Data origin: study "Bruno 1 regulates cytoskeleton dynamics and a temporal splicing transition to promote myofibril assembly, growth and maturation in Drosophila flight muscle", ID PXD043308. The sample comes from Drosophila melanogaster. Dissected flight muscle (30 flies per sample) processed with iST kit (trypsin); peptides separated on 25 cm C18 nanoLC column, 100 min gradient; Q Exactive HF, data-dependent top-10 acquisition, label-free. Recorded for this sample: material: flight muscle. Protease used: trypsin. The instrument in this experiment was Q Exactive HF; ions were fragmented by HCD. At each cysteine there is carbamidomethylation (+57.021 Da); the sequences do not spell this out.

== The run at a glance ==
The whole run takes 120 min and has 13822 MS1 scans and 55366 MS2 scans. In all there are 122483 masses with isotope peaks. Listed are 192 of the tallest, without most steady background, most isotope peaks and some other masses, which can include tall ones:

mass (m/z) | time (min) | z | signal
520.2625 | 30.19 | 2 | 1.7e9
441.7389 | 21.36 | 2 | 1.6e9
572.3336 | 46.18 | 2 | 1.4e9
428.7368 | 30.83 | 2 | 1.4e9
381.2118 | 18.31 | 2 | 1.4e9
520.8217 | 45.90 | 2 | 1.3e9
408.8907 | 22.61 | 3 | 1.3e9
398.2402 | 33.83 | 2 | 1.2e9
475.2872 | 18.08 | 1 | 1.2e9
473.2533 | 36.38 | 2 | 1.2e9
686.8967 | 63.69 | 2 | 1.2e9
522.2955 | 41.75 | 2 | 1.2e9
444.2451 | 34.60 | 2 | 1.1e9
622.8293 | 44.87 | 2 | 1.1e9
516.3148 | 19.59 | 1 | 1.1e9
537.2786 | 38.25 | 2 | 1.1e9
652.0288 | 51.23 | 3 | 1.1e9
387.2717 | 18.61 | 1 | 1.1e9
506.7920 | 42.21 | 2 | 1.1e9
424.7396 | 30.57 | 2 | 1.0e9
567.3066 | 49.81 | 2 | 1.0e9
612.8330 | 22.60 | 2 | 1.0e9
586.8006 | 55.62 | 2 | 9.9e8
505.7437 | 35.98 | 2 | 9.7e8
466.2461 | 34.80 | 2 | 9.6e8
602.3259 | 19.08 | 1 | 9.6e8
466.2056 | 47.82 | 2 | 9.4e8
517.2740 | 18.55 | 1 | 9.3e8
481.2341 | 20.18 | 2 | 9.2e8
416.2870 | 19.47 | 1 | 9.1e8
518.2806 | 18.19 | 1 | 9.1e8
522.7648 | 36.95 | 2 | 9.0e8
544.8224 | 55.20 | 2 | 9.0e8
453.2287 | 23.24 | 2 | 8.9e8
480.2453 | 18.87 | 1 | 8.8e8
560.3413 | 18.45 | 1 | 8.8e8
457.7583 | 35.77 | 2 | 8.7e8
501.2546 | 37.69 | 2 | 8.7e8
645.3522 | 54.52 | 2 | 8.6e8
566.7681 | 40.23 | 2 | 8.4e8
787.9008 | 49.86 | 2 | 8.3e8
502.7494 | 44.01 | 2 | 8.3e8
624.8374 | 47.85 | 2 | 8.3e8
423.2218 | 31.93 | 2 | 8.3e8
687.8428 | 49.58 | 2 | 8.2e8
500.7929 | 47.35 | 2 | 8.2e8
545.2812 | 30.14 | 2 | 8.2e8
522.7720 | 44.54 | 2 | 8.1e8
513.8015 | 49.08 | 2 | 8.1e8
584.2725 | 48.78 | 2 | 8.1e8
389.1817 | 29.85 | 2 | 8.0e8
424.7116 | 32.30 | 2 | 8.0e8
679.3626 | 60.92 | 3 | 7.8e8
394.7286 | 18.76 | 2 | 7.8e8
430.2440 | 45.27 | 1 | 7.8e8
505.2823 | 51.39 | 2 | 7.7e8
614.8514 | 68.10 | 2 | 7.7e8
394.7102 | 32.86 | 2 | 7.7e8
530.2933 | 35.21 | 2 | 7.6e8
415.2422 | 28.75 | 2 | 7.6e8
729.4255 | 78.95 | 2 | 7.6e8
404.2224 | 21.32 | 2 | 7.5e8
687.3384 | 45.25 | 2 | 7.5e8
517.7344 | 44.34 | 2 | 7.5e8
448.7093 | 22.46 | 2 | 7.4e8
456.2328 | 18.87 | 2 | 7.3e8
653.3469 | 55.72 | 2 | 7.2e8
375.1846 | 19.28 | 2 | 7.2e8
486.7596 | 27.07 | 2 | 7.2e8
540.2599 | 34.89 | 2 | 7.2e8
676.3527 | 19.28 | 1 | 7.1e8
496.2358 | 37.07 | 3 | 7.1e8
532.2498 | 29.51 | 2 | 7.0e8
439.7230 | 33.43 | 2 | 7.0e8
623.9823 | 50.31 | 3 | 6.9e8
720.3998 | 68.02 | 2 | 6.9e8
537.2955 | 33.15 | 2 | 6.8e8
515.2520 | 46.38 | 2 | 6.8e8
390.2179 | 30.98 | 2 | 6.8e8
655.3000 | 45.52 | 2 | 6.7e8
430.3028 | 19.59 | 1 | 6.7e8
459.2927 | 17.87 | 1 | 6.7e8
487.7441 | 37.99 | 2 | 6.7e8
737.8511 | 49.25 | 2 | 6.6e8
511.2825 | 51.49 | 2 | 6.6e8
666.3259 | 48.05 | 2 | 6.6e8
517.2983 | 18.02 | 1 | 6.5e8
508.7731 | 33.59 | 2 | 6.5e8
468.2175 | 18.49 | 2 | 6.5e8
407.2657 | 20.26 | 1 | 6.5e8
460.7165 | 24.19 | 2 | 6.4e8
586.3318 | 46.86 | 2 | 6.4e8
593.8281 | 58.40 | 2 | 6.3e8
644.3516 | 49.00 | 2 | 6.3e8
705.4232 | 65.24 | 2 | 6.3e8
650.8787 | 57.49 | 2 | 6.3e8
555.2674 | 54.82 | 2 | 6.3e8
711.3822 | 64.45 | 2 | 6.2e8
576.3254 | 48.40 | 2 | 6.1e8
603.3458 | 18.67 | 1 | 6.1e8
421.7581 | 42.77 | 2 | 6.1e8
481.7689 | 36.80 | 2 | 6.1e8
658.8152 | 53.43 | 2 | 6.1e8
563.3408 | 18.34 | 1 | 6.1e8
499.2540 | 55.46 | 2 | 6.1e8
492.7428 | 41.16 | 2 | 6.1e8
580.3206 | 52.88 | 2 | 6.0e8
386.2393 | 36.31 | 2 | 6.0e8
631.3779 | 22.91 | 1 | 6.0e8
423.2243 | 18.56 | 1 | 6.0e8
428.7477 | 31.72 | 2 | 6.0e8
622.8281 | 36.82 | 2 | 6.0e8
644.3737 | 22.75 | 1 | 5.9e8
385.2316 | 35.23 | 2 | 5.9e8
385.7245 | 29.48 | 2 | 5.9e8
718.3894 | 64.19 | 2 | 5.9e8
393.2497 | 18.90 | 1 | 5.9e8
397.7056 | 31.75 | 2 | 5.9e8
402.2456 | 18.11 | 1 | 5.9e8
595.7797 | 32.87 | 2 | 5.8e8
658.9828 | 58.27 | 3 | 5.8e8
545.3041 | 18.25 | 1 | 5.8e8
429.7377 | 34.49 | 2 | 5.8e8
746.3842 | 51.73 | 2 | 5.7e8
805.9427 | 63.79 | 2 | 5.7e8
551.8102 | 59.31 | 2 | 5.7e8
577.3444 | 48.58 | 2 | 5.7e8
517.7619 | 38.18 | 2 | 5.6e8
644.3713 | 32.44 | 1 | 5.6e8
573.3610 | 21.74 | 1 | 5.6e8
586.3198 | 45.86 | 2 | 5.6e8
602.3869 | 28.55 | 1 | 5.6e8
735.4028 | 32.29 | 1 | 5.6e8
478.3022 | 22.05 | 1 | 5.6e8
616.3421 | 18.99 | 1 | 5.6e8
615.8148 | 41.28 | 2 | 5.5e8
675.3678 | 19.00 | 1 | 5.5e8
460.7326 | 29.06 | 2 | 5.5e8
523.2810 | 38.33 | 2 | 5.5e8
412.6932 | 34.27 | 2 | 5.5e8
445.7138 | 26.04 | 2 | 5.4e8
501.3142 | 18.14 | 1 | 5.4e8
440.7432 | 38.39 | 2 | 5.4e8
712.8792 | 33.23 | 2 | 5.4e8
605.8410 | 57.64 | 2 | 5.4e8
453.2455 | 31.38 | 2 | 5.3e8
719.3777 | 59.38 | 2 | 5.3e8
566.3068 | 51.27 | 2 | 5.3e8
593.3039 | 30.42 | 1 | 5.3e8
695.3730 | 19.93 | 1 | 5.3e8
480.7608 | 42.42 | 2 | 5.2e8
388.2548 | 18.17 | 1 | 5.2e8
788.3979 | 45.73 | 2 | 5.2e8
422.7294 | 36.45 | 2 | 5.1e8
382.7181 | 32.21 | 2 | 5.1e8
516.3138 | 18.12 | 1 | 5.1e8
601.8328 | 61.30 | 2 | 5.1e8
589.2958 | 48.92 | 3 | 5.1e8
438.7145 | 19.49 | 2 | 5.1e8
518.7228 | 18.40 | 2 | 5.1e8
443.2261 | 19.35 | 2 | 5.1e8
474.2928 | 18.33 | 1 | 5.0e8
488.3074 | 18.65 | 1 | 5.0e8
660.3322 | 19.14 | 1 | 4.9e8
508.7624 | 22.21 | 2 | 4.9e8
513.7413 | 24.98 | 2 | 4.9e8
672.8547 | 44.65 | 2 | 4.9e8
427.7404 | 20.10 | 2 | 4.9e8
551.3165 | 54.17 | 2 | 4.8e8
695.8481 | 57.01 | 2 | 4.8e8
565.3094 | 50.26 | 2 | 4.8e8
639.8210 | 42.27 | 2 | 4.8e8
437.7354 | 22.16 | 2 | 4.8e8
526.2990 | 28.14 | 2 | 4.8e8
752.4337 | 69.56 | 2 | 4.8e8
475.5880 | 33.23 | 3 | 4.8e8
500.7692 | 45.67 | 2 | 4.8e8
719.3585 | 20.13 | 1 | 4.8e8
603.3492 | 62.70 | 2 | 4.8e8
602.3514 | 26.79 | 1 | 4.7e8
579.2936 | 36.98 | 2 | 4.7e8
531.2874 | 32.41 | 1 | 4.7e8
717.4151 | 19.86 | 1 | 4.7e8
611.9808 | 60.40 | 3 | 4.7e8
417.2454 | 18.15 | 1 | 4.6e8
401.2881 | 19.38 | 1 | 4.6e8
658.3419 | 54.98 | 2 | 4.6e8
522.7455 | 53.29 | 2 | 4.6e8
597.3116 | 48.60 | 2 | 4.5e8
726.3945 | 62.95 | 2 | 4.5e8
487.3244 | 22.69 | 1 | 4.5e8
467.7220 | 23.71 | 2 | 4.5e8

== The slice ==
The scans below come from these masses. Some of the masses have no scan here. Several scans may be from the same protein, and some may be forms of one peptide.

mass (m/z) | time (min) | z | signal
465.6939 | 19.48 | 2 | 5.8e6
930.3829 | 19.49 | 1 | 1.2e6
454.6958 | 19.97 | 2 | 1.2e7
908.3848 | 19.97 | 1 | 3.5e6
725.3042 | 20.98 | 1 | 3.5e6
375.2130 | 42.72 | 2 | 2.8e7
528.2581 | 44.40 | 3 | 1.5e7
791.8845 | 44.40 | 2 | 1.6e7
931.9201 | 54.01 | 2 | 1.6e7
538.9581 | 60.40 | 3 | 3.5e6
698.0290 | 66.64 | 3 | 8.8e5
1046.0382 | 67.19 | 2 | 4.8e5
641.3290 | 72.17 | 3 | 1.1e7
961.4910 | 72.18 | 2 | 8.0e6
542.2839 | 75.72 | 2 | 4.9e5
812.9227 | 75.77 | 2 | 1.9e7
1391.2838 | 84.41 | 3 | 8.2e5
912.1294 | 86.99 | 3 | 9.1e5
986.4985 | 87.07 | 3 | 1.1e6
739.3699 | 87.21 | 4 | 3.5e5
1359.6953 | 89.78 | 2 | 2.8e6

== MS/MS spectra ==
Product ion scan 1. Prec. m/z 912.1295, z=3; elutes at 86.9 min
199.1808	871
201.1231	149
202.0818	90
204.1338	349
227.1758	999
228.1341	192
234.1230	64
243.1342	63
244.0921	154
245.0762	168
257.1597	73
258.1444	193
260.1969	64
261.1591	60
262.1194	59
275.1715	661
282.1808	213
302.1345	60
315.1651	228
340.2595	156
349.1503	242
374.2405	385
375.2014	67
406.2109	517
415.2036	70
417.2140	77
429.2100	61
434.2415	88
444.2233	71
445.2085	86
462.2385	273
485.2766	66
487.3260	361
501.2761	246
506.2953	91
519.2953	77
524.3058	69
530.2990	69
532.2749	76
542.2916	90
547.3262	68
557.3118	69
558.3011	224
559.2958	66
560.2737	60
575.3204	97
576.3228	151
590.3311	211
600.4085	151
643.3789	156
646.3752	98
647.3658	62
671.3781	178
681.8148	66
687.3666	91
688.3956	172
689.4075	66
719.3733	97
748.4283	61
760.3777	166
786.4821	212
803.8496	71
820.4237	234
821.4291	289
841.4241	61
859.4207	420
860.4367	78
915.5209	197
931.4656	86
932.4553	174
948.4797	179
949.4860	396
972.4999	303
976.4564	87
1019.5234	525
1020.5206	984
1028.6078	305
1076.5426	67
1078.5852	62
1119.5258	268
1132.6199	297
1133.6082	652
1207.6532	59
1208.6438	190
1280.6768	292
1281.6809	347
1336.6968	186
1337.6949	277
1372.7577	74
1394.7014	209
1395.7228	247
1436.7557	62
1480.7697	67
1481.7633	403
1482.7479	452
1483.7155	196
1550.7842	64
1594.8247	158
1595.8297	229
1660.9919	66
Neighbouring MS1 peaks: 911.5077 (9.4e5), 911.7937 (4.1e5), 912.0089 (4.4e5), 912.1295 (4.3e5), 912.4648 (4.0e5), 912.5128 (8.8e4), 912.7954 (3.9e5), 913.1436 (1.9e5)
Ions assigned:
275.1715  y2 +QK
374.2405  y3 +V
487.3260  y4 +L
600.4085  y5 +L
786.4821  y6 +W
915.5209  y7 +E
1028.6078  y8 +L
282.1808  b3 +IPA
687.3666  b6 +LYE
859.4207  b8 +GD
972.4999  b9 +L
1119.5258  b10 +M[+15.9949]
257.1597  y2-H2O
258.1444  y2-NH3
506.2953  y8-NH3^2
841.4241  b8-H2O
Best hit: IPALYEGDLM[+15.9949]NEDEVLEWLLVQK with an M+1 precursor
How sure: highly likely
Next best: nothing close
Source protein: Hulk, isoform K (hlk, Q0E9N2)

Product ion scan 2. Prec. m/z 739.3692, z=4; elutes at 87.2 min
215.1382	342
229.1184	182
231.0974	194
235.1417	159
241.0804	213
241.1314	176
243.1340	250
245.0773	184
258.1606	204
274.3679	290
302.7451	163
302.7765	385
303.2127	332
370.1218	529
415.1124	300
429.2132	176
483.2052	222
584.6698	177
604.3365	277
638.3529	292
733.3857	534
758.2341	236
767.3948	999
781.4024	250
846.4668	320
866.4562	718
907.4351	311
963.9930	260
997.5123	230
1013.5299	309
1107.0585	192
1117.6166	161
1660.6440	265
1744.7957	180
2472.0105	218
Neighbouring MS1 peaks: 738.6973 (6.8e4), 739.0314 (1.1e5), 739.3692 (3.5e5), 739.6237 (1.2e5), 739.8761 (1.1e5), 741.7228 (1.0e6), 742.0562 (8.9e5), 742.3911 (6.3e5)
Ions assigned:
303.2127  y2 +RK
604.3365  y5 +SVD
733.3857  y6 +E
846.4668  y7 +I
907.4351  y16^2
963.9930  y17^2 +I
1013.5299  y18^2 +V
241.0804  b2-H2O
370.1218  b3-H2O
483.2052  b4-H2O
231.0974  a2
429.2132  int LEW
Best hit: EEEILEWVIDLHESTADVIESVDRK
How sure: highly likely
Next best: nothing close
Source protein: Hulk, isoform K (hlk, Q0E9N2)

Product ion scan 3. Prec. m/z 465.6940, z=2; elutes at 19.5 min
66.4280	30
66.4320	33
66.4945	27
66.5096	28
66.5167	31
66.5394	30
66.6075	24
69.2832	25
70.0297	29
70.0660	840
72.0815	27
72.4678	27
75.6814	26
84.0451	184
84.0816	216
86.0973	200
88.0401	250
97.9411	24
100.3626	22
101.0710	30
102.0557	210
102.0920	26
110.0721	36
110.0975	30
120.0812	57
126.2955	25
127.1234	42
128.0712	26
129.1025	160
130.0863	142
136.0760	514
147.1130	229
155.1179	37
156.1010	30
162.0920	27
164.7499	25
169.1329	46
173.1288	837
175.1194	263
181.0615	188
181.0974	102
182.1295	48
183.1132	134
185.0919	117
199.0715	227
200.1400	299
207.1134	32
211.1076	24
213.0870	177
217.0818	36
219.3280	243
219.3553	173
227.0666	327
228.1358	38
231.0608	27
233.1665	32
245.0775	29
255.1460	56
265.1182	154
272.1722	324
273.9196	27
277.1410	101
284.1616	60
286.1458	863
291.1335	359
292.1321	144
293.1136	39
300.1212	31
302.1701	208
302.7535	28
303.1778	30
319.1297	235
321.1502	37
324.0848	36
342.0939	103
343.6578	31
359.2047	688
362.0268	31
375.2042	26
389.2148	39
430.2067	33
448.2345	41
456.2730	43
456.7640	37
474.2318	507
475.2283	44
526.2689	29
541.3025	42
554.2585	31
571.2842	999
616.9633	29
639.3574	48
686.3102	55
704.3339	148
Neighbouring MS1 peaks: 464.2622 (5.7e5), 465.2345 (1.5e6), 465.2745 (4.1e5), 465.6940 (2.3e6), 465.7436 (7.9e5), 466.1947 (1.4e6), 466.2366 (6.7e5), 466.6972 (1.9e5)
Ions assigned:
175.1194  y1 +R
272.1722  y2 +P
359.2047  y3 +S
474.2318  y4 +D
571.2842  y5 +P
286.1458  y5^2
686.3102  y6 +D
343.6578  y6^2
245.0775  b2 +ED
255.1460  y2-NH3
554.2585  y5-NH3
277.1410  y5-H2O^2
227.0666  b2-H2O
342.0939  b3-H2O
102.0557  a1
217.0818  a2
185.0919  int SP
213.0870  int DP
231.0608  int DD
300.1212  int PDS
70.0660  immonium P
84.0451  immonium E-H2O
88.0401  immonium D
Best hit: EDDPDSPR
How sure: almost certain
Next best: nothing close
Source protein: Hulk, isoform K (hlk, Q0E9N2)

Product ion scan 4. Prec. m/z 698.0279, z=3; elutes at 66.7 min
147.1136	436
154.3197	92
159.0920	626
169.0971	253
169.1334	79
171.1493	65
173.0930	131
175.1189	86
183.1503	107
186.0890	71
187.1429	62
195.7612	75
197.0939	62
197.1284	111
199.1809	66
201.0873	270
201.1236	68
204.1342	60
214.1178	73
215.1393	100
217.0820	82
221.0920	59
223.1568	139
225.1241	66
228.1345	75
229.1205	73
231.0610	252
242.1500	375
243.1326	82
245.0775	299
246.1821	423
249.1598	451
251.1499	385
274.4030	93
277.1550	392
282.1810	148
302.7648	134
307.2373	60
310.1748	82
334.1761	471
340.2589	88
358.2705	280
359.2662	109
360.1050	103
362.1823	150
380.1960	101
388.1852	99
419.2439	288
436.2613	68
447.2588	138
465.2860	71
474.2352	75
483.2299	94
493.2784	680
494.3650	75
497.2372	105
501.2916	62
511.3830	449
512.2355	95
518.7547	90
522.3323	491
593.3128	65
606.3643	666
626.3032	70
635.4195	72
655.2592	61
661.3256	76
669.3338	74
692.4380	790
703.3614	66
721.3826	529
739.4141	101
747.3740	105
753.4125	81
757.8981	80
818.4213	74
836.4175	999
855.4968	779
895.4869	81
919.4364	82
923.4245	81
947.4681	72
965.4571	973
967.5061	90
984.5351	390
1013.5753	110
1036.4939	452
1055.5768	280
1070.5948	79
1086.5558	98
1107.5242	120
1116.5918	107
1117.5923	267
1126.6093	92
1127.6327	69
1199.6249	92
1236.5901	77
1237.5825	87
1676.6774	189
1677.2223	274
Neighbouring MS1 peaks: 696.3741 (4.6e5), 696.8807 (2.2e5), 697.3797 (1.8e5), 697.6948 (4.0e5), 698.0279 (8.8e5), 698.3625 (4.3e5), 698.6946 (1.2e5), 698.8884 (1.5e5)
Ions assigned:
147.1136  y1 +K
246.1821  y2 +V
359.2662  y3 +I
522.3323  y4 +Y
635.4195  y5 +I
692.4380  y6 +G
855.4968  y7 +Y
984.5351  y8 +E
1055.5768  y9 +A
1126.6093  y10 +A
251.1499  b2 +HI
380.1960  b3 +E
493.2784  b4 +L
606.3643  b5 +I
721.3826  b6 +D
836.4175  b7 +D
965.4571  b8 +E
483.2299  b8^2
1036.4939  b9 +A
518.7547  b9^2
1107.5242  b10 +A
1236.5901  b11 +E
967.5061  y8-NH3
362.1823  b3-H2O
474.2352  b8-H2O^2
223.1568  a2
465.2860  a4
173.0930  int EA-CO
201.0873  int EA
201.1236  int ID-CO
215.1393  int IE-CO
217.0820  int DE-CO
221.0920  int YG
225.1241  int IE-H2O
229.1205  int ID
231.0610  int DD
243.1326  int IE
245.0775  int DE
249.1598  int IY-CO
277.1550  int IY
334.1761  int YGI
360.1050  int DDE
447.2588  int GIYI
497.2372  int YGIY
Best hit: HIELIDDEAAEYGIYIVK with an M+1 precursor
How sure: almost certain
Next best: nothing close
Source protein: Hulk, isoform K (hlk, Q0E9N2)

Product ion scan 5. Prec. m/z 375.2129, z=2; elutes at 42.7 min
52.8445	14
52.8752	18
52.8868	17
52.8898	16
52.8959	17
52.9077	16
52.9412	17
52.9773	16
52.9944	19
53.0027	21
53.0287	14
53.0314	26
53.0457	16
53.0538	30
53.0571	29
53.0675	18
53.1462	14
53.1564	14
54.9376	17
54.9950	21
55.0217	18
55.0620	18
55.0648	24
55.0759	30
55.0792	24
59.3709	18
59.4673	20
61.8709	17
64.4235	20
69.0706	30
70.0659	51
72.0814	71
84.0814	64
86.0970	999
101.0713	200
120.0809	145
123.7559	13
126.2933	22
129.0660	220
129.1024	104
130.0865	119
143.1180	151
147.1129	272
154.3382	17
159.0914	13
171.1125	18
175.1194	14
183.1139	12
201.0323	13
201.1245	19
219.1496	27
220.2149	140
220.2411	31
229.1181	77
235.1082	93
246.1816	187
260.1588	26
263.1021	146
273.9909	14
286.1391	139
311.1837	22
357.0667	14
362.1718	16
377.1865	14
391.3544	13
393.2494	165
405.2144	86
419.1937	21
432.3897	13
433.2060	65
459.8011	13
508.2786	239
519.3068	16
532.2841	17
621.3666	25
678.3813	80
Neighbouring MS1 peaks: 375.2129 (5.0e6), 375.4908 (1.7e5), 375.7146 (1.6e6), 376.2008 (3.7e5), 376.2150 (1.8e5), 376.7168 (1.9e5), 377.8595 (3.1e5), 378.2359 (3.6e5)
Ions assigned:
147.1129  y1 +K
246.1816  y2 +V
393.2494  y3 +F
508.2786  y4 +D
621.3666  y5 +I
311.1837  y5^2
678.3813  y6 +G
129.0660  b2 +AG
129.1024  y1-H2O
130.0865  y1-NH3
101.0713  a2
143.1180  int GI-CO
171.1125  int GI
201.1245  int ID-CO
229.1181  int ID
235.1082  int DF-CO
263.1021  int DF
286.1391  int GID
362.1718  int DFV
433.2060  int GIDF
72.0814  immonium V
84.0814  immonium K-NH3
86.0970  immonium L/I
120.0809  immonium F
Best hit: AGIDFVK
How sure: almost certain
Next best: nothing close
Source protein: Hulk, isoform K (hlk, Q0E9N2)

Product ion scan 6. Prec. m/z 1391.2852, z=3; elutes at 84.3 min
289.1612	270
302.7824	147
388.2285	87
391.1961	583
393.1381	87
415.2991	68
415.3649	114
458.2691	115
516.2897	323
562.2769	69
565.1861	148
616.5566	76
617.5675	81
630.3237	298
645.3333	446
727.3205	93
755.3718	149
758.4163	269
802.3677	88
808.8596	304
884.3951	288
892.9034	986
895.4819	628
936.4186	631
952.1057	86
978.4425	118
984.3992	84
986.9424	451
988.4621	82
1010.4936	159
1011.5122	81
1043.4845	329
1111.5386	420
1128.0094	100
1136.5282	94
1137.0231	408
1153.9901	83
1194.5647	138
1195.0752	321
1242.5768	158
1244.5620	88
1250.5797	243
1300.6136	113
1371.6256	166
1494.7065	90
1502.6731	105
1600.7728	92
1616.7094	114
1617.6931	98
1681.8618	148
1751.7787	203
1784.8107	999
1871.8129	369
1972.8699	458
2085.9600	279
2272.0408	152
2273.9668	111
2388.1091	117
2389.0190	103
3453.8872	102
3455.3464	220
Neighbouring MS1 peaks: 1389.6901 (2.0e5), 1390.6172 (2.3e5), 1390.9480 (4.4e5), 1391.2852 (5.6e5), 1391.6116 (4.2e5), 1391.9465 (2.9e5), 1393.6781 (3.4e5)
Ions assigned:
289.1612  y2 +NR
388.2285  y3 +V
516.2897  y4 +Q
645.3333  y5 +E
758.4163  y6 +I
1010.4936  y8 +DH
1111.5386  y9 +T
1242.5768  y10 +M
1371.6256  y11 +E
1502.6731  y12 +M
1616.7094  y13 +N
808.8596  y13^2
1784.8107  y15 +PA
892.9034  y15^2
936.4186  y16^2 +S
1972.8699  y17 +T
986.9424  y17^2
2085.9600  y18 +L
1043.4845  y18^2
2272.0408  y19 +W
1136.5282  y19^2
1250.5797  y21^2 +LD
391.1961  b3 +YIN
884.3951  y15-NH3^2
1128.0094  y19-NH3^2
393.1381  int NYD
1137.0231  y19^2 isotope
Best hit: YINYDGDIDDEEEVLDWLTSPANMEMTDHIEQVNR with an M+2 precursor
How sure: almost certain
Next best: nothing close
Source protein: Hulk, isoform K (hlk, Q0E9N2)

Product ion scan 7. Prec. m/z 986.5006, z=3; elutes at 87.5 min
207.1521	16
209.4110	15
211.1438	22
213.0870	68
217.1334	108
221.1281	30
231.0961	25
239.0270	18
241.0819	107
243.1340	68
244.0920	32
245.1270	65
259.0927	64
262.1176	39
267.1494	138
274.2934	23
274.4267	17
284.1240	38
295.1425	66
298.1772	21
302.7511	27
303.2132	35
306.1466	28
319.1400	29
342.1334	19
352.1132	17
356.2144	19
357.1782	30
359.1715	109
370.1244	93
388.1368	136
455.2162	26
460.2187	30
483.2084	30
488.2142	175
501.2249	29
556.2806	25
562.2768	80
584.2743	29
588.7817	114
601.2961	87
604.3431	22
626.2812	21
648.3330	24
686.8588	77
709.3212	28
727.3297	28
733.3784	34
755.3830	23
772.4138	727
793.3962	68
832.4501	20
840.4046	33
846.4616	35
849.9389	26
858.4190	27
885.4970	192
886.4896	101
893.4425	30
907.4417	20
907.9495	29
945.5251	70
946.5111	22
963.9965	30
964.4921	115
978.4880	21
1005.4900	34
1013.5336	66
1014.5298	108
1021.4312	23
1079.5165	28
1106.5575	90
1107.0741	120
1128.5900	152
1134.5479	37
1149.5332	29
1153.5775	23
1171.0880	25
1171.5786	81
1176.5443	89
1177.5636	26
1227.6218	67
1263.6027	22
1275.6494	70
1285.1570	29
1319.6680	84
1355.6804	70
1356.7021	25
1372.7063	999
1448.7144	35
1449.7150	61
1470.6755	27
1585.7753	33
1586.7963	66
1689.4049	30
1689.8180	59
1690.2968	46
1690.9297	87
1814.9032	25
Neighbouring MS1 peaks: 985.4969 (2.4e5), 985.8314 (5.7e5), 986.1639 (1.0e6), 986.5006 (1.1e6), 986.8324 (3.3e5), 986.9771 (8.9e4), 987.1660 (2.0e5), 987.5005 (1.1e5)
Ions assigned:
303.2132  y2 +RK
604.3431  y5 +SVD
733.3784  y6 +E
846.4616  y7 +I
945.5251  y8 +V
1319.6680  y12
1448.7144  y13 +E
1585.7753  y14 +H
793.3962  y14^2
849.9389  y15^2 +L
907.4417  y16^2 +D
963.9965  y17^2 +I
1013.5336  y18^2 +V
1106.5575  y19^2 +W
1171.0880  y20^2 +E
1227.6218  y21^2 +L
259.0927  b2 +EE
388.1368  b3 +E
501.2249  b4 +I
1005.4900  b17^2
1275.6494  y22-NH3^2
241.0819  b2-H2O
370.1244  b3-H2O
483.2084  b4-H2O
231.0961  a2
907.9495  y16^2 isotope
964.4921  y17^2 isotope
1449.7150  y13 isotope
Best hit: EEEILEWVIDLHESTADVIESVDRK with an M+3 precursor
How sure: almost certain
Next best: nothing close
Source protein: Hulk, isoform K (hlk, Q0E9N2)

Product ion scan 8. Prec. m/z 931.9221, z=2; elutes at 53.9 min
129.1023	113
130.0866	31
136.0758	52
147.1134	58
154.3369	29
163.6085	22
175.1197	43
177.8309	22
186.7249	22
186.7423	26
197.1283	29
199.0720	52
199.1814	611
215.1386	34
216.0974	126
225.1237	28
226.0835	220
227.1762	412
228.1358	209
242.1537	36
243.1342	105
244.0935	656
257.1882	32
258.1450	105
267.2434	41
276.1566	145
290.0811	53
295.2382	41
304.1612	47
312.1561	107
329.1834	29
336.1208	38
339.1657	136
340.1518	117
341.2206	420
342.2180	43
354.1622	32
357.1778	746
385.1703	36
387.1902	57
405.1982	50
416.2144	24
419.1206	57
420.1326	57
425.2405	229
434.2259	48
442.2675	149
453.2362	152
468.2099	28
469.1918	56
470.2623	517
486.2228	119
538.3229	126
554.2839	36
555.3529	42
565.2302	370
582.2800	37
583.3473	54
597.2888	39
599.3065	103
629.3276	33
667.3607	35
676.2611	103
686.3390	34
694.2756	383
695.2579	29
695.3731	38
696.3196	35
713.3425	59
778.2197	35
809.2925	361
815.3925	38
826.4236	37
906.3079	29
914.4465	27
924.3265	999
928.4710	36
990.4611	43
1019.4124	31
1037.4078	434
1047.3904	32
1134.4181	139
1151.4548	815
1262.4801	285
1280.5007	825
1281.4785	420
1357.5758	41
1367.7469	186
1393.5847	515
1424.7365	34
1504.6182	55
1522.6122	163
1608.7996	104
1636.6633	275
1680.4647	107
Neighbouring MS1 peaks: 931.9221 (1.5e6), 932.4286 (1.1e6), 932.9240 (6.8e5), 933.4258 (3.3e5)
Ions assigned:
147.1134  y1 +K
276.1566  y2 +E
405.1982  y3 +E
565.2302  y4 +C
694.2756  y5 +E
809.2925  y6 +D
924.3265  y7 +D
1037.4078  y8 +I
1151.4548  y9 +N
1280.5007  y10 +E
1393.5847  y11 +L
1522.6122  y12 +E
1636.6633  y13 +N
227.1762  b2 +IL
341.2206  b3 +N
470.2623  b4 +E
583.3473  b5 +L
826.4236  b7 +EN
129.1023  y1-H2O
130.0866  y1-NH3
258.1450  y2-H2O
387.1902  y3-H2O
676.2611  y5-H2O
906.3079  y7-H2O
1019.4124  y8-H2O
1134.4181  y9-NH3
1262.4801  y10-H2O
1504.6182  y12-H2O
453.2362  b4-NH3
199.1814  a2
442.2675  a4
555.3529  a5
215.1386  int EL-CO
216.0974  int NE-CO
225.1237  int EL-H2O
226.0835  int NE-H2O
228.1358  int LN
243.1342  int EL
244.0935  int NE
290.0811  int EC
339.1657  int LNE-H2O
357.1778  int LNE
486.2228  int NELE
Best hit: ILNELENIDDECEEK
How sure: almost certain
Next best: nothing close
Source protein: Hulk, isoform K (hlk, Q0E9N2)

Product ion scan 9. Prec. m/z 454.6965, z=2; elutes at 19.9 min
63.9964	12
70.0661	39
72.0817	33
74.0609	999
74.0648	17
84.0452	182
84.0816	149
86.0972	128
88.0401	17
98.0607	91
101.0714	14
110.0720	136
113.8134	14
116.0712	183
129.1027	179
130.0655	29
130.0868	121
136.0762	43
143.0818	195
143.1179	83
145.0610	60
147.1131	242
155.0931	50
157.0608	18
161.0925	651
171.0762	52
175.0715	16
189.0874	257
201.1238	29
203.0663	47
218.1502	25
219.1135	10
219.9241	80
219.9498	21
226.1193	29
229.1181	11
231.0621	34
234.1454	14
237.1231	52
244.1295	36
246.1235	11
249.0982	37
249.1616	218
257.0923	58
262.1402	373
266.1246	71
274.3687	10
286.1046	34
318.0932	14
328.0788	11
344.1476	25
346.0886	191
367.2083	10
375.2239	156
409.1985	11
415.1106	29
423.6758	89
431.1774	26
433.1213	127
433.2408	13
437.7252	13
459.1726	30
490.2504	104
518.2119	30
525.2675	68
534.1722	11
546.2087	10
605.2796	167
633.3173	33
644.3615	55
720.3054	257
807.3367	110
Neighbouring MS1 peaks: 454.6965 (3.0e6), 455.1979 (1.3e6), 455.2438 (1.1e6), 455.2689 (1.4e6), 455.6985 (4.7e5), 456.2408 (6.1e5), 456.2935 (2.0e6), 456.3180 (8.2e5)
Ions assigned:
147.1131  y1 +K
262.1402  y2 +D
375.2239  y3 +I
490.2504  y4 +D
605.2796  y5 +D
720.3054  y6 +D
807.3367  y7 +S
189.0874  b2 +TS
534.1722  b5 +DDD
129.1027  y1-H2O
130.0868  y1-NH3
244.1295  y2-H2O
171.0762  b2-H2O
286.1046  b3-H2O
74.0609  a1
161.0925  a2
175.0715  int SD-CO
201.1238  int DI-CO
203.0663  int SD
229.1181  int DI
231.0621  int DD
318.0932  int SDD
344.1476  int DDI
346.0886  int DDD
433.1213  int SDDD
459.1726  int DDDI
84.0816  immonium K-NH3
86.0972  immonium L/I
88.0401  immonium D
Best hit: TSDDDIDK
How sure: almost certain
Next best: nothing close
Source protein: Hulk, isoform K (hlk, Q0E9N2)

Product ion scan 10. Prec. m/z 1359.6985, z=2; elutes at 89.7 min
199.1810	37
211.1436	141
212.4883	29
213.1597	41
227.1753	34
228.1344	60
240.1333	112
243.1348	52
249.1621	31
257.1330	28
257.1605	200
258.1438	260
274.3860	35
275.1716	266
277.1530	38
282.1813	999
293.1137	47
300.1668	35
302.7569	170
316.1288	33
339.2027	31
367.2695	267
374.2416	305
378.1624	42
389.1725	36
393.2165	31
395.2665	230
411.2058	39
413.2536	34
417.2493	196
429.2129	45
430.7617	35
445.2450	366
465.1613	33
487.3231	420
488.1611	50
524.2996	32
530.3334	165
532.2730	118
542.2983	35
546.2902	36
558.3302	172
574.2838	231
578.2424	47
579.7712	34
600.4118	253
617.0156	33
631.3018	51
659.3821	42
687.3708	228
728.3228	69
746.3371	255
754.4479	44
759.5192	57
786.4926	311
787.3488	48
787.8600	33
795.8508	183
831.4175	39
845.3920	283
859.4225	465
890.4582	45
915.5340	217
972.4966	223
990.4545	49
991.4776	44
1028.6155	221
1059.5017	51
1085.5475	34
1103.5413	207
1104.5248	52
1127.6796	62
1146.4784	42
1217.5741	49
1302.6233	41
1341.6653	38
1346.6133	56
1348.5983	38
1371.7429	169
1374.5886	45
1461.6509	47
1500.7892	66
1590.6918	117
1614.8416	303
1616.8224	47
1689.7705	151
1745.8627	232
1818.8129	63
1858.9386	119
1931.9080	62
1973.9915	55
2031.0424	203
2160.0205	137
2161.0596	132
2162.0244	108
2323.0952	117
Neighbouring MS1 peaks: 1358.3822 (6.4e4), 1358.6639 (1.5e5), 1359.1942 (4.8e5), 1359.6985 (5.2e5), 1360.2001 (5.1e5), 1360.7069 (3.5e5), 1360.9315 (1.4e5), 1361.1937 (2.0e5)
Ions assigned:
275.1716  y2 +QK
374.2416  y3 +V
487.3231  y4 +L
600.4118  y5 +L
786.4926  y6 +W
915.5340  y7 +E
1028.6155  y8 +L
1127.6796  y9 +V
1371.7429  y11 +DE
1500.7892  y12 +E
1614.8416  y13 +N
1745.8627  y14 +M
1858.9386  y15 +L
1973.9915  y16 +D
2031.0424  y17 +G
2160.0205  y18 +E
2323.0952  y19 +Y
1302.6233  y22^2 +PAL
211.1436  b2 +IP
282.1813  b3 +A
395.2665  b4 +L
558.3302  b5 +Y
687.3708  b6 +E
859.4225  b8 +GD
972.4966  b9 +L
1103.5413  b10 +M
1217.5741  b11 +N
1346.6133  b12 +E
1461.6509  b13 +D
1590.6918  b14 +E
1689.7705  b15 +V
1931.9080  b17 +LE
257.1605  y2-H2O
258.1438  y2-NH3
1085.5475  b10-H2O
367.2695  a4
530.3334  a5
199.1810  int LL-CO
213.1597  int VL
227.1753  int LL
228.1344  int VQ
243.1348  int LE
277.1530  int LY
293.1137  int YE
316.1288  int EW
413.2536  int WLL
429.2129  int LEW
445.2450  int PALY
465.1613  int YEGD
488.1611  int NEDE
542.2983  int LEWL
574.2838  int PALYE
Best hit: IPALYEGDLMNEDEVLEWLLVQK with an M+1 precursor
How sure: almost certain
Next best: nothing close
Source protein: Hulk, isoform K (hlk, Q0E9N2)

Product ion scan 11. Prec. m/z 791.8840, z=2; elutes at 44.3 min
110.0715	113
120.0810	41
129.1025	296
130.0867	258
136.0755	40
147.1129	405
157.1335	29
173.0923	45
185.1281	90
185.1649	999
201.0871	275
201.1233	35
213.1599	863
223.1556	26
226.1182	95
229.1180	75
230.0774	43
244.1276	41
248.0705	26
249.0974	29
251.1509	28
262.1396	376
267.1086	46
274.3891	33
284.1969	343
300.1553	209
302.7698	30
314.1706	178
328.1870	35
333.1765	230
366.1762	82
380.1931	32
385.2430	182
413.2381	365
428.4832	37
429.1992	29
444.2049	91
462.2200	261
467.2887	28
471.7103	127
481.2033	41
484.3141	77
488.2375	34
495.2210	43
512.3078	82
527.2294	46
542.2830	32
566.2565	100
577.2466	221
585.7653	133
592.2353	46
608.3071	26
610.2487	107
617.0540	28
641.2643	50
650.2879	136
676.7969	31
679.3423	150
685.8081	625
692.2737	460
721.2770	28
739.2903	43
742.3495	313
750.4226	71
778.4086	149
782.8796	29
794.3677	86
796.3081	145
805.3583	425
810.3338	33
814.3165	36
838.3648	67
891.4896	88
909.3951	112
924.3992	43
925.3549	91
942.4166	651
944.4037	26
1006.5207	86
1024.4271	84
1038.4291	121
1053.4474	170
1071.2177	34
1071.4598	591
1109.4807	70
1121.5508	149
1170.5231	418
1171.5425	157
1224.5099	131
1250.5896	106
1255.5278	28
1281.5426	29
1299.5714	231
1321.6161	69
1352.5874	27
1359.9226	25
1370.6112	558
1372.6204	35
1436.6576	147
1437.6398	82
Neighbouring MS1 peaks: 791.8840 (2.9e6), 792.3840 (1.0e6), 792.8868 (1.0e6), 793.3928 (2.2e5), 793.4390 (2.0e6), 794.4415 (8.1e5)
Ions assigned:
147.1129  y1 +K
262.1396  y2 +D
333.1765  y3 +A
462.2200  y4 +E
577.2466  y5 +D
692.2737  y6 +D
805.3583  y7 +I
942.4166  y8 +H
471.7103  y8^2
1071.4598  y9 +E
1170.5231  y10 +V
585.7653  y10^2
1299.5714  y11 +E
650.2879  y11^2
1370.6112  y12 +A
685.8081  y12^2
742.3495  y13^2 +L
213.1599  b2 +VL
284.1969  b3 +A
413.2381  b4 +E
512.3078  b5 +V
778.4086  b7 +EH
891.4896  b8 +I
1006.5207  b9 +D
1121.5508  b10 +D
1250.5896  b11 +E
1321.6161  b12 +A
1436.6576  b13 +D
129.1025  y1-H2O
130.0867  y1-NH3
244.1276  y2-H2O
444.2049  y4-H2O
924.3992  y8-H2O
1053.4474  y9-H2O
527.2294  y9-H2O^2
1352.5874  y12-H2O
676.7969  y12-H2O^2
185.1649  a2
385.2430  a4
484.3141  a5
782.8796  p-H2O^2
157.1335  int LA-CO
173.0923  int AE-CO
185.1281  int LA
201.0871  int AE
201.1233  int EV-CO
223.1556  int HI-CO
229.1180  int EV
249.0974  int EH-H2O
251.1509  int HI
267.1086  int EH
300.1553  int AEV
314.1706  int LAE
366.1762  int VEH
380.1931  int EHI
429.1992  int AEVE
481.2033  int HIDD
495.2210  int EVEH
110.0715  immonium H
Best hit: VLAEVEHIDDEADK
How sure: almost certain
Next best: nothing close
Source protein: Hulk, isoform K (hlk, Q0E9N2)

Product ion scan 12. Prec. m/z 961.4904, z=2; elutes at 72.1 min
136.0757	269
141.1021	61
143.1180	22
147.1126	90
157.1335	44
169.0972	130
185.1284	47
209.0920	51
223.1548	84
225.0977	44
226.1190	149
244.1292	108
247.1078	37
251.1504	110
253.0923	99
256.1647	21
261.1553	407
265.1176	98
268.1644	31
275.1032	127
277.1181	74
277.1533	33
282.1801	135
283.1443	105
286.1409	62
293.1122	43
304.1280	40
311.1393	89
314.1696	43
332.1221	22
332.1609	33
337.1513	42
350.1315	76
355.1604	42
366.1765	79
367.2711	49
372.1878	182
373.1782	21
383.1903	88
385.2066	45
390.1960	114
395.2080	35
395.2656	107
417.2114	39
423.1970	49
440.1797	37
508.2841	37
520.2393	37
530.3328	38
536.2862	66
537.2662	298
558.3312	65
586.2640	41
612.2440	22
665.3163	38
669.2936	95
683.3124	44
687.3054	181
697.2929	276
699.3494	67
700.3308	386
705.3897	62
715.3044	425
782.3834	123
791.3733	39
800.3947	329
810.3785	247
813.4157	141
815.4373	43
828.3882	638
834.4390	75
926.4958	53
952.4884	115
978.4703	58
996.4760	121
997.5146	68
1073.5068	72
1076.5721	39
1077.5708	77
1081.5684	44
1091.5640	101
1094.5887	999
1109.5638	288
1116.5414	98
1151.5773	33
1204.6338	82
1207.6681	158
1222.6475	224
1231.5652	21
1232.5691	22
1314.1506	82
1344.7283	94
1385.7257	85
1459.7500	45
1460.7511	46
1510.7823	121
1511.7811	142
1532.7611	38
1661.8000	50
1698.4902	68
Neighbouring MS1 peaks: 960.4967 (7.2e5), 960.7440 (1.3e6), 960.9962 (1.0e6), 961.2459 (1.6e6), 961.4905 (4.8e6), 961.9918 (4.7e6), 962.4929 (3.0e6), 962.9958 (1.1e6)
Ions assigned:
147.1126  y1 +K
261.1553  y2 +N
390.1960  y3 +E
537.2662  y4 +F
700.3308  y5 +Y
813.4157  y6 +I
926.4958  y7 +L
1094.5887  y9 +PA
1207.6681  y10 +L
1344.7283  y11 +H
1459.7500  y12 +D
815.4373  y14^2 +GL
293.1122  b2 +EY
350.1315  b3 +G
715.3044  b6 +LDH
828.3882  b7 +L
996.4760  b9 +PA
1109.5638  b10 +L
1222.6475  b11 +I
1385.7257  b12 +Y
1532.7611  b13 +F
1661.8000  b14 +E
244.1292  y2-NH3
372.1878  y3-H2O
520.2393  y4-NH3
683.3124  y5-NH3
1076.5721  y9-H2O
1077.5708  y9-NH3
275.1032  b2-H2O
332.1221  b3-H2O
697.2929  b6-H2O
810.3785  b7-H2O
978.4703  b9-H2O
1091.5640  b10-H2O
1204.6338  b11-H2O
265.1176  a2
687.3054  a6
800.3947  a7
1081.5684  a10
952.4884  p-H2O^2
141.1021  int PA-CO
157.1335  int AL-CO
169.0972  int PA
185.1284  int AL
223.1548  int HL-CO
225.0977  int DH-CO
251.1504  int HL
253.0923  int DH
277.1181  int FE
277.1533  int IY
282.1801  int LPA
283.1443  int YF-CO
286.1409  int GLD
311.1393  int YF
366.1765  int LDH
395.2656  int LPAL
423.1970  int GLDH
440.1797  int YFE
558.3312  int PALIY
136.0757  immonium Y
1460.7511  y12 isotope
Best hit: EYGLDHLPALIYFENK
How sure: almost certain
Next best: nothing close
Source protein: Hulk, isoform K (hlk, Q0E9N2)

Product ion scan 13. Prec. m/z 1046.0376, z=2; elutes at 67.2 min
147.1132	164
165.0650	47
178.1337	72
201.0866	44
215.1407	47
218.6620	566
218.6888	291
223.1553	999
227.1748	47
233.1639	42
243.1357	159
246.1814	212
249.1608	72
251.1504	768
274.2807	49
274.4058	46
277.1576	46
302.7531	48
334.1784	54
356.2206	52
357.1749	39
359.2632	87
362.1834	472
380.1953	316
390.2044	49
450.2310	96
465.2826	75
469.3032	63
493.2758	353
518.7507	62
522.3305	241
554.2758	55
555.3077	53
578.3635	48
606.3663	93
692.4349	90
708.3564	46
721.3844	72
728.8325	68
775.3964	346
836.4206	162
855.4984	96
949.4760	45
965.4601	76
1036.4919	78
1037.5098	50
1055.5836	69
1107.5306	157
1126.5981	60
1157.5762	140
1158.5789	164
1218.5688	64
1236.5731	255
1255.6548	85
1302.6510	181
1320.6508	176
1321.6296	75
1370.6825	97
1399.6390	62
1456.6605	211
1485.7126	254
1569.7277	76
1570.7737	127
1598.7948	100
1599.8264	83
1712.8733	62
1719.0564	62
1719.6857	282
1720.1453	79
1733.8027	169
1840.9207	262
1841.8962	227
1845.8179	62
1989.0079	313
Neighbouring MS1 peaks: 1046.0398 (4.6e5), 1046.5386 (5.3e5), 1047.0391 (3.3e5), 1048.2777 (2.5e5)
Ions assigned:
147.1132  y1 +K
246.1814  y2 +V
359.2632  y3 +I
522.3305  y4 +Y
692.4349  y6 +GI
855.4984  y7 +Y
1055.5836  y9 +AE
1255.6548  y11 +EA
1370.6825  y12 +D
1485.7126  y13 +D
1598.7948  y14 +I
1840.9207  y16 +EL
251.1504  b2 +HI
380.1953  b3 +E
493.2758  b4 +L
606.3663  b5 +I
721.3844  b6 +D
836.4206  b7 +D
965.4601  b8 +E
1036.4919  b9 +A
518.7507  b9^2
1107.5306  b10 +A
554.2758  b10^2
1236.5731  b11 +E
1399.6390  b12 +Y
1456.6605  b13 +G
728.8325  b13^2
1569.7277  b14 +I
362.1834  b3-H2O
1218.5688  b11-H2O
223.1553  a2
465.2826  a4
578.3635  a5
1037.5098  p-NH3^2
201.0866  int EA
215.1407  int IE-CO
227.1748  int LI
243.1357  int IE
334.1784  int YGI
356.2206  int IEL
469.3032  int IELI
Best hit: HIELIDDEAAEYGIYIVK
How sure: almost certain
Next best: nothing close
Source protein: Hulk, isoform K (hlk, Q0E9N2)

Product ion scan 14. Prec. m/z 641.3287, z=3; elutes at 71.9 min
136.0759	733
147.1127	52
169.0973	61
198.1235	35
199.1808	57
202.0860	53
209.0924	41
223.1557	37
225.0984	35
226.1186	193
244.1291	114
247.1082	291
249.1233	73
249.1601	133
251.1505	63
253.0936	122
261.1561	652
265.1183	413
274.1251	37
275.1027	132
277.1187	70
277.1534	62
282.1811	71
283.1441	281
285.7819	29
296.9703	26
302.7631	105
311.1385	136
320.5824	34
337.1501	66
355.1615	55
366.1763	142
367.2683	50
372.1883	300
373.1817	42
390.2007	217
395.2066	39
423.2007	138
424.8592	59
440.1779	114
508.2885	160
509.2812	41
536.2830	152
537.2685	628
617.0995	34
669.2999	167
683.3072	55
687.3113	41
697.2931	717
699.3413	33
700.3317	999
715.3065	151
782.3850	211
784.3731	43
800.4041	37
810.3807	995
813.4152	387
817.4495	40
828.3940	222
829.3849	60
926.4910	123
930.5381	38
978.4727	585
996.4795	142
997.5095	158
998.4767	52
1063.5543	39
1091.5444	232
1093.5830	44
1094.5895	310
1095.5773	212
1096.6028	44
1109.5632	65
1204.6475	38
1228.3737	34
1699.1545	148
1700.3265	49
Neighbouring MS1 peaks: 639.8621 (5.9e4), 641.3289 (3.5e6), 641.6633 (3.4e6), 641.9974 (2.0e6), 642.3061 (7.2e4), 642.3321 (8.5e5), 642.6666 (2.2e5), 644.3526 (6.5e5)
The same neutral mass as scan 12, in a different charge state and at about the same time. Shared peaks include scan 12's y1, y2, y3, y4, y5, y6, y7 and y9.
Ions assigned:
147.1127  y1 +K
261.1561  y2 +N
390.2007  y3 +E
537.2685  y4 +F
700.3317  y5 +Y
813.4152  y6 +I
926.4910  y7 +L
1094.5895  y9 +PA
715.3065  b6
828.3940  b7 +L
996.4795  b9 +PA
1109.5632  b10 +L
244.1291  y2-NH3
372.1883  y3-H2O
683.3072  y5-NH3
275.1027  b2-H2O
697.2931  b6-H2O
810.3807  b7-H2O
978.4727  b9-H2O
1091.5444  b10-H2O
1204.6475  b11-H2O
265.1183  a2
687.3113  a6
169.0973  int PA
223.1557  int HL-CO
225.0984  int DH-CO
249.1233  int FE-CO
249.1601  int IY-CO
251.1505  int HL
253.0936  int DH
277.1187  int FE
277.1534  int IY
282.1811  int LPA
283.1441  int YF-CO
311.1385  int YF
366.1763  int LDH
423.2007  int GLDH
136.0759  immonium Y
Best hit: EYGLDHLPALIYFENK
How sure: almost certain
Next best: nothing close
Source protein: Hulk, isoform K (hlk, Q0E9N2)

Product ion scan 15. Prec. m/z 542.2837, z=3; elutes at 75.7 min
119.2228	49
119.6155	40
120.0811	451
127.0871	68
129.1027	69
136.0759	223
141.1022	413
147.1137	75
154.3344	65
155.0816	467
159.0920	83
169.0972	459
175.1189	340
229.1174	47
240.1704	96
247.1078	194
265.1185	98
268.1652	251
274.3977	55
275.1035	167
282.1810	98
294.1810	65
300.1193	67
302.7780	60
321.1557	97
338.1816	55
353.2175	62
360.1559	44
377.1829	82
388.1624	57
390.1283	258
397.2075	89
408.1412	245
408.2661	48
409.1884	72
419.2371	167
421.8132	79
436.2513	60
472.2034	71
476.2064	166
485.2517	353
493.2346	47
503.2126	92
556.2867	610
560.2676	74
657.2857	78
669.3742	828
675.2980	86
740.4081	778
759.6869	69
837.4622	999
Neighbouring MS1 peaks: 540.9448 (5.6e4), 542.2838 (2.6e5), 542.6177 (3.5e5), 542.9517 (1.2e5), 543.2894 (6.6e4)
Ions assigned:
175.1189  y1 +R
338.1816  y2 +Y
485.2517  y3 +F
556.2867  y4 +A
669.3742  y5 +L
740.4081  y6 +A
837.4622  y7 +P
419.2371  y7^2
408.1412  b3 +EYD
675.2980  b6 +LPG
321.1557  y2-NH3
275.1035  b2-H2O
390.1283  b3-H2O
503.2126  b4-H2O
657.2857  b6-H2O
265.1185  a2
127.0871  int PG-CO
141.1022  int PA-CO
155.0816  int PG
169.0972  int PA
229.1174  int DL
268.1652  int LPG
282.1810  int LPA
353.2175  int PALA
120.0811  immonium F
136.0759  immonium Y
Best hit: EYDLPGLPALAFYR
How sure: almost certain
Next best: nothing close
Source protein: Hulk, isoform K (hlk, Q0E9N2)

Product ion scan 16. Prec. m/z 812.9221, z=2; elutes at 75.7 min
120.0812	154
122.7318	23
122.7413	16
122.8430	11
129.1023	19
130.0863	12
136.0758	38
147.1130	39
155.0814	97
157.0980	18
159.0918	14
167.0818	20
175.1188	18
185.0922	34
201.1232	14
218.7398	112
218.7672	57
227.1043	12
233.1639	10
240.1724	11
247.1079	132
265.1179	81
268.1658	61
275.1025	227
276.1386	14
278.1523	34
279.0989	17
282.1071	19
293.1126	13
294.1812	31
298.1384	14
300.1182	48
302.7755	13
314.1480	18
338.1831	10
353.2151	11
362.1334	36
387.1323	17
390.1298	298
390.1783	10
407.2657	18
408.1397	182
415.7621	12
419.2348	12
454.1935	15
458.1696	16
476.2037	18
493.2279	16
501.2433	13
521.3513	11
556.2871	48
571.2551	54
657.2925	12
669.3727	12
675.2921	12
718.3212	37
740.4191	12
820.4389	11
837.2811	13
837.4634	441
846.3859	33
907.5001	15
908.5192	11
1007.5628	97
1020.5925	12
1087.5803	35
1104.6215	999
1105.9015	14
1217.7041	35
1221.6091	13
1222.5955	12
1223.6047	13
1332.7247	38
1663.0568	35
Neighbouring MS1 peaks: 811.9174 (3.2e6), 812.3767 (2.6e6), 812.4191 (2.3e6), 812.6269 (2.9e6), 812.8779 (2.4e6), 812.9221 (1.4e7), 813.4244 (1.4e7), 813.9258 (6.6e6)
Same neutral mass as scan 15, at another charge and at about the same time. Recurring here: scan 15's b3, b6, y1, y2, y4, y5, y7 and y7^2.
Ions assigned:
175.1188  y1 +R
338.1831  y2 +Y
556.2871  y4 +AF
669.3727  y5 +L
837.4634  y7 +PA
419.2348  y7^2
1007.5628  y9 +GL
1104.6215  y10 +P
1217.7041  y11 +L
1332.7247  y12 +D
293.1126  b2 +EY
408.1397  b3 +D
675.2921  b6 +LPG
820.4389  y7-NH3
275.1025  b2-H2O
390.1298  b3-H2O
657.2925  b6-H2O
265.1179  a2
155.0814  int PG
268.1658  int LPG
279.0989  int YD
120.0812  immonium F
136.0758  immonium Y
Best hit: EYDLPGLPALAFYR
How sure: almost certain
Next best: nothing close
Source protein: Hulk, isoform K (hlk, Q0E9N2)
Likely also present: CPEALFQPSFLGMESCGIHETVYNSIMK [z=4] - y1 147.1130, y2 278.1523, b3 387.1323, b4 458.1696, b5 571.2551, b6 718.3212, b7 846.3859

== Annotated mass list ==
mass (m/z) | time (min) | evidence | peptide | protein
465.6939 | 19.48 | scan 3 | EDDPDSPR | hlk
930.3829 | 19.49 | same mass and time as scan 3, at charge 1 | EDDPDSPR | hlk
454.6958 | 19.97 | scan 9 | TSDDDIDK | hlk
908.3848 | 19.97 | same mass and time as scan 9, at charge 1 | TSDDDIDK | hlk
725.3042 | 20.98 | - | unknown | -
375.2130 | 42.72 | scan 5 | AGIDFVK | hlk
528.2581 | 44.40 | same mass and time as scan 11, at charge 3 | VLAEVEHIDDEADK | hlk
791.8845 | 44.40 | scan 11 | VLAEVEHIDDEADK | hlk
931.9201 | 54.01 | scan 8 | ILNELENIDDECEEK | hlk
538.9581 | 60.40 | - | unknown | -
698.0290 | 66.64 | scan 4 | HIELIDDEAAEYGIYIVK with an M+1 precursor | hlk
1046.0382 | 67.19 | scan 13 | HIELIDDEAAEYGIYIVK | hlk
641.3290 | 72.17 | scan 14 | EYGLDHLPALIYFENK | hlk
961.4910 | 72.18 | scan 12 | EYGLDHLPALIYFENK | hlk
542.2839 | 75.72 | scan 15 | EYDLPGLPALAFYR | hlk
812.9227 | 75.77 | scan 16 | EYDLPGLPALAFYR | hlk
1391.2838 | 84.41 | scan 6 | YINYDGDIDDEEEVLDWLTSPANMEMTDHIEQVNR with an M+2 precursor | hlk
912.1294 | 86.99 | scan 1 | IPALYEGDLM[+15.9949]NEDEVLEWLLVQK with an M+1 precursor | hlk
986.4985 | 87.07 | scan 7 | EEEILEWVIDLHESTADVIESVDRK with an M+3 precursor | hlk
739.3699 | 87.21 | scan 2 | EEEILEWVIDLHESTADVIESVDRK | hlk
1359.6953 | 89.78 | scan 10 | IPALYEGDLMNEDEVLEWLLVQK with an M+1 precursor | hlk

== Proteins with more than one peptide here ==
- Scans 1, 2, 3, 4, 5, 6, 7, 8, 9, 10, 11, 12, 13, 14, 15 and 16: 11 peptides of Hulk, isoform K (hlk, Q0E9N2). These scans cover residues 643-681, 829-843, 850-871, 885-909, 1033-1040, 1044-1061, 1087-1121 and 1149-1169 of its 1746 residues.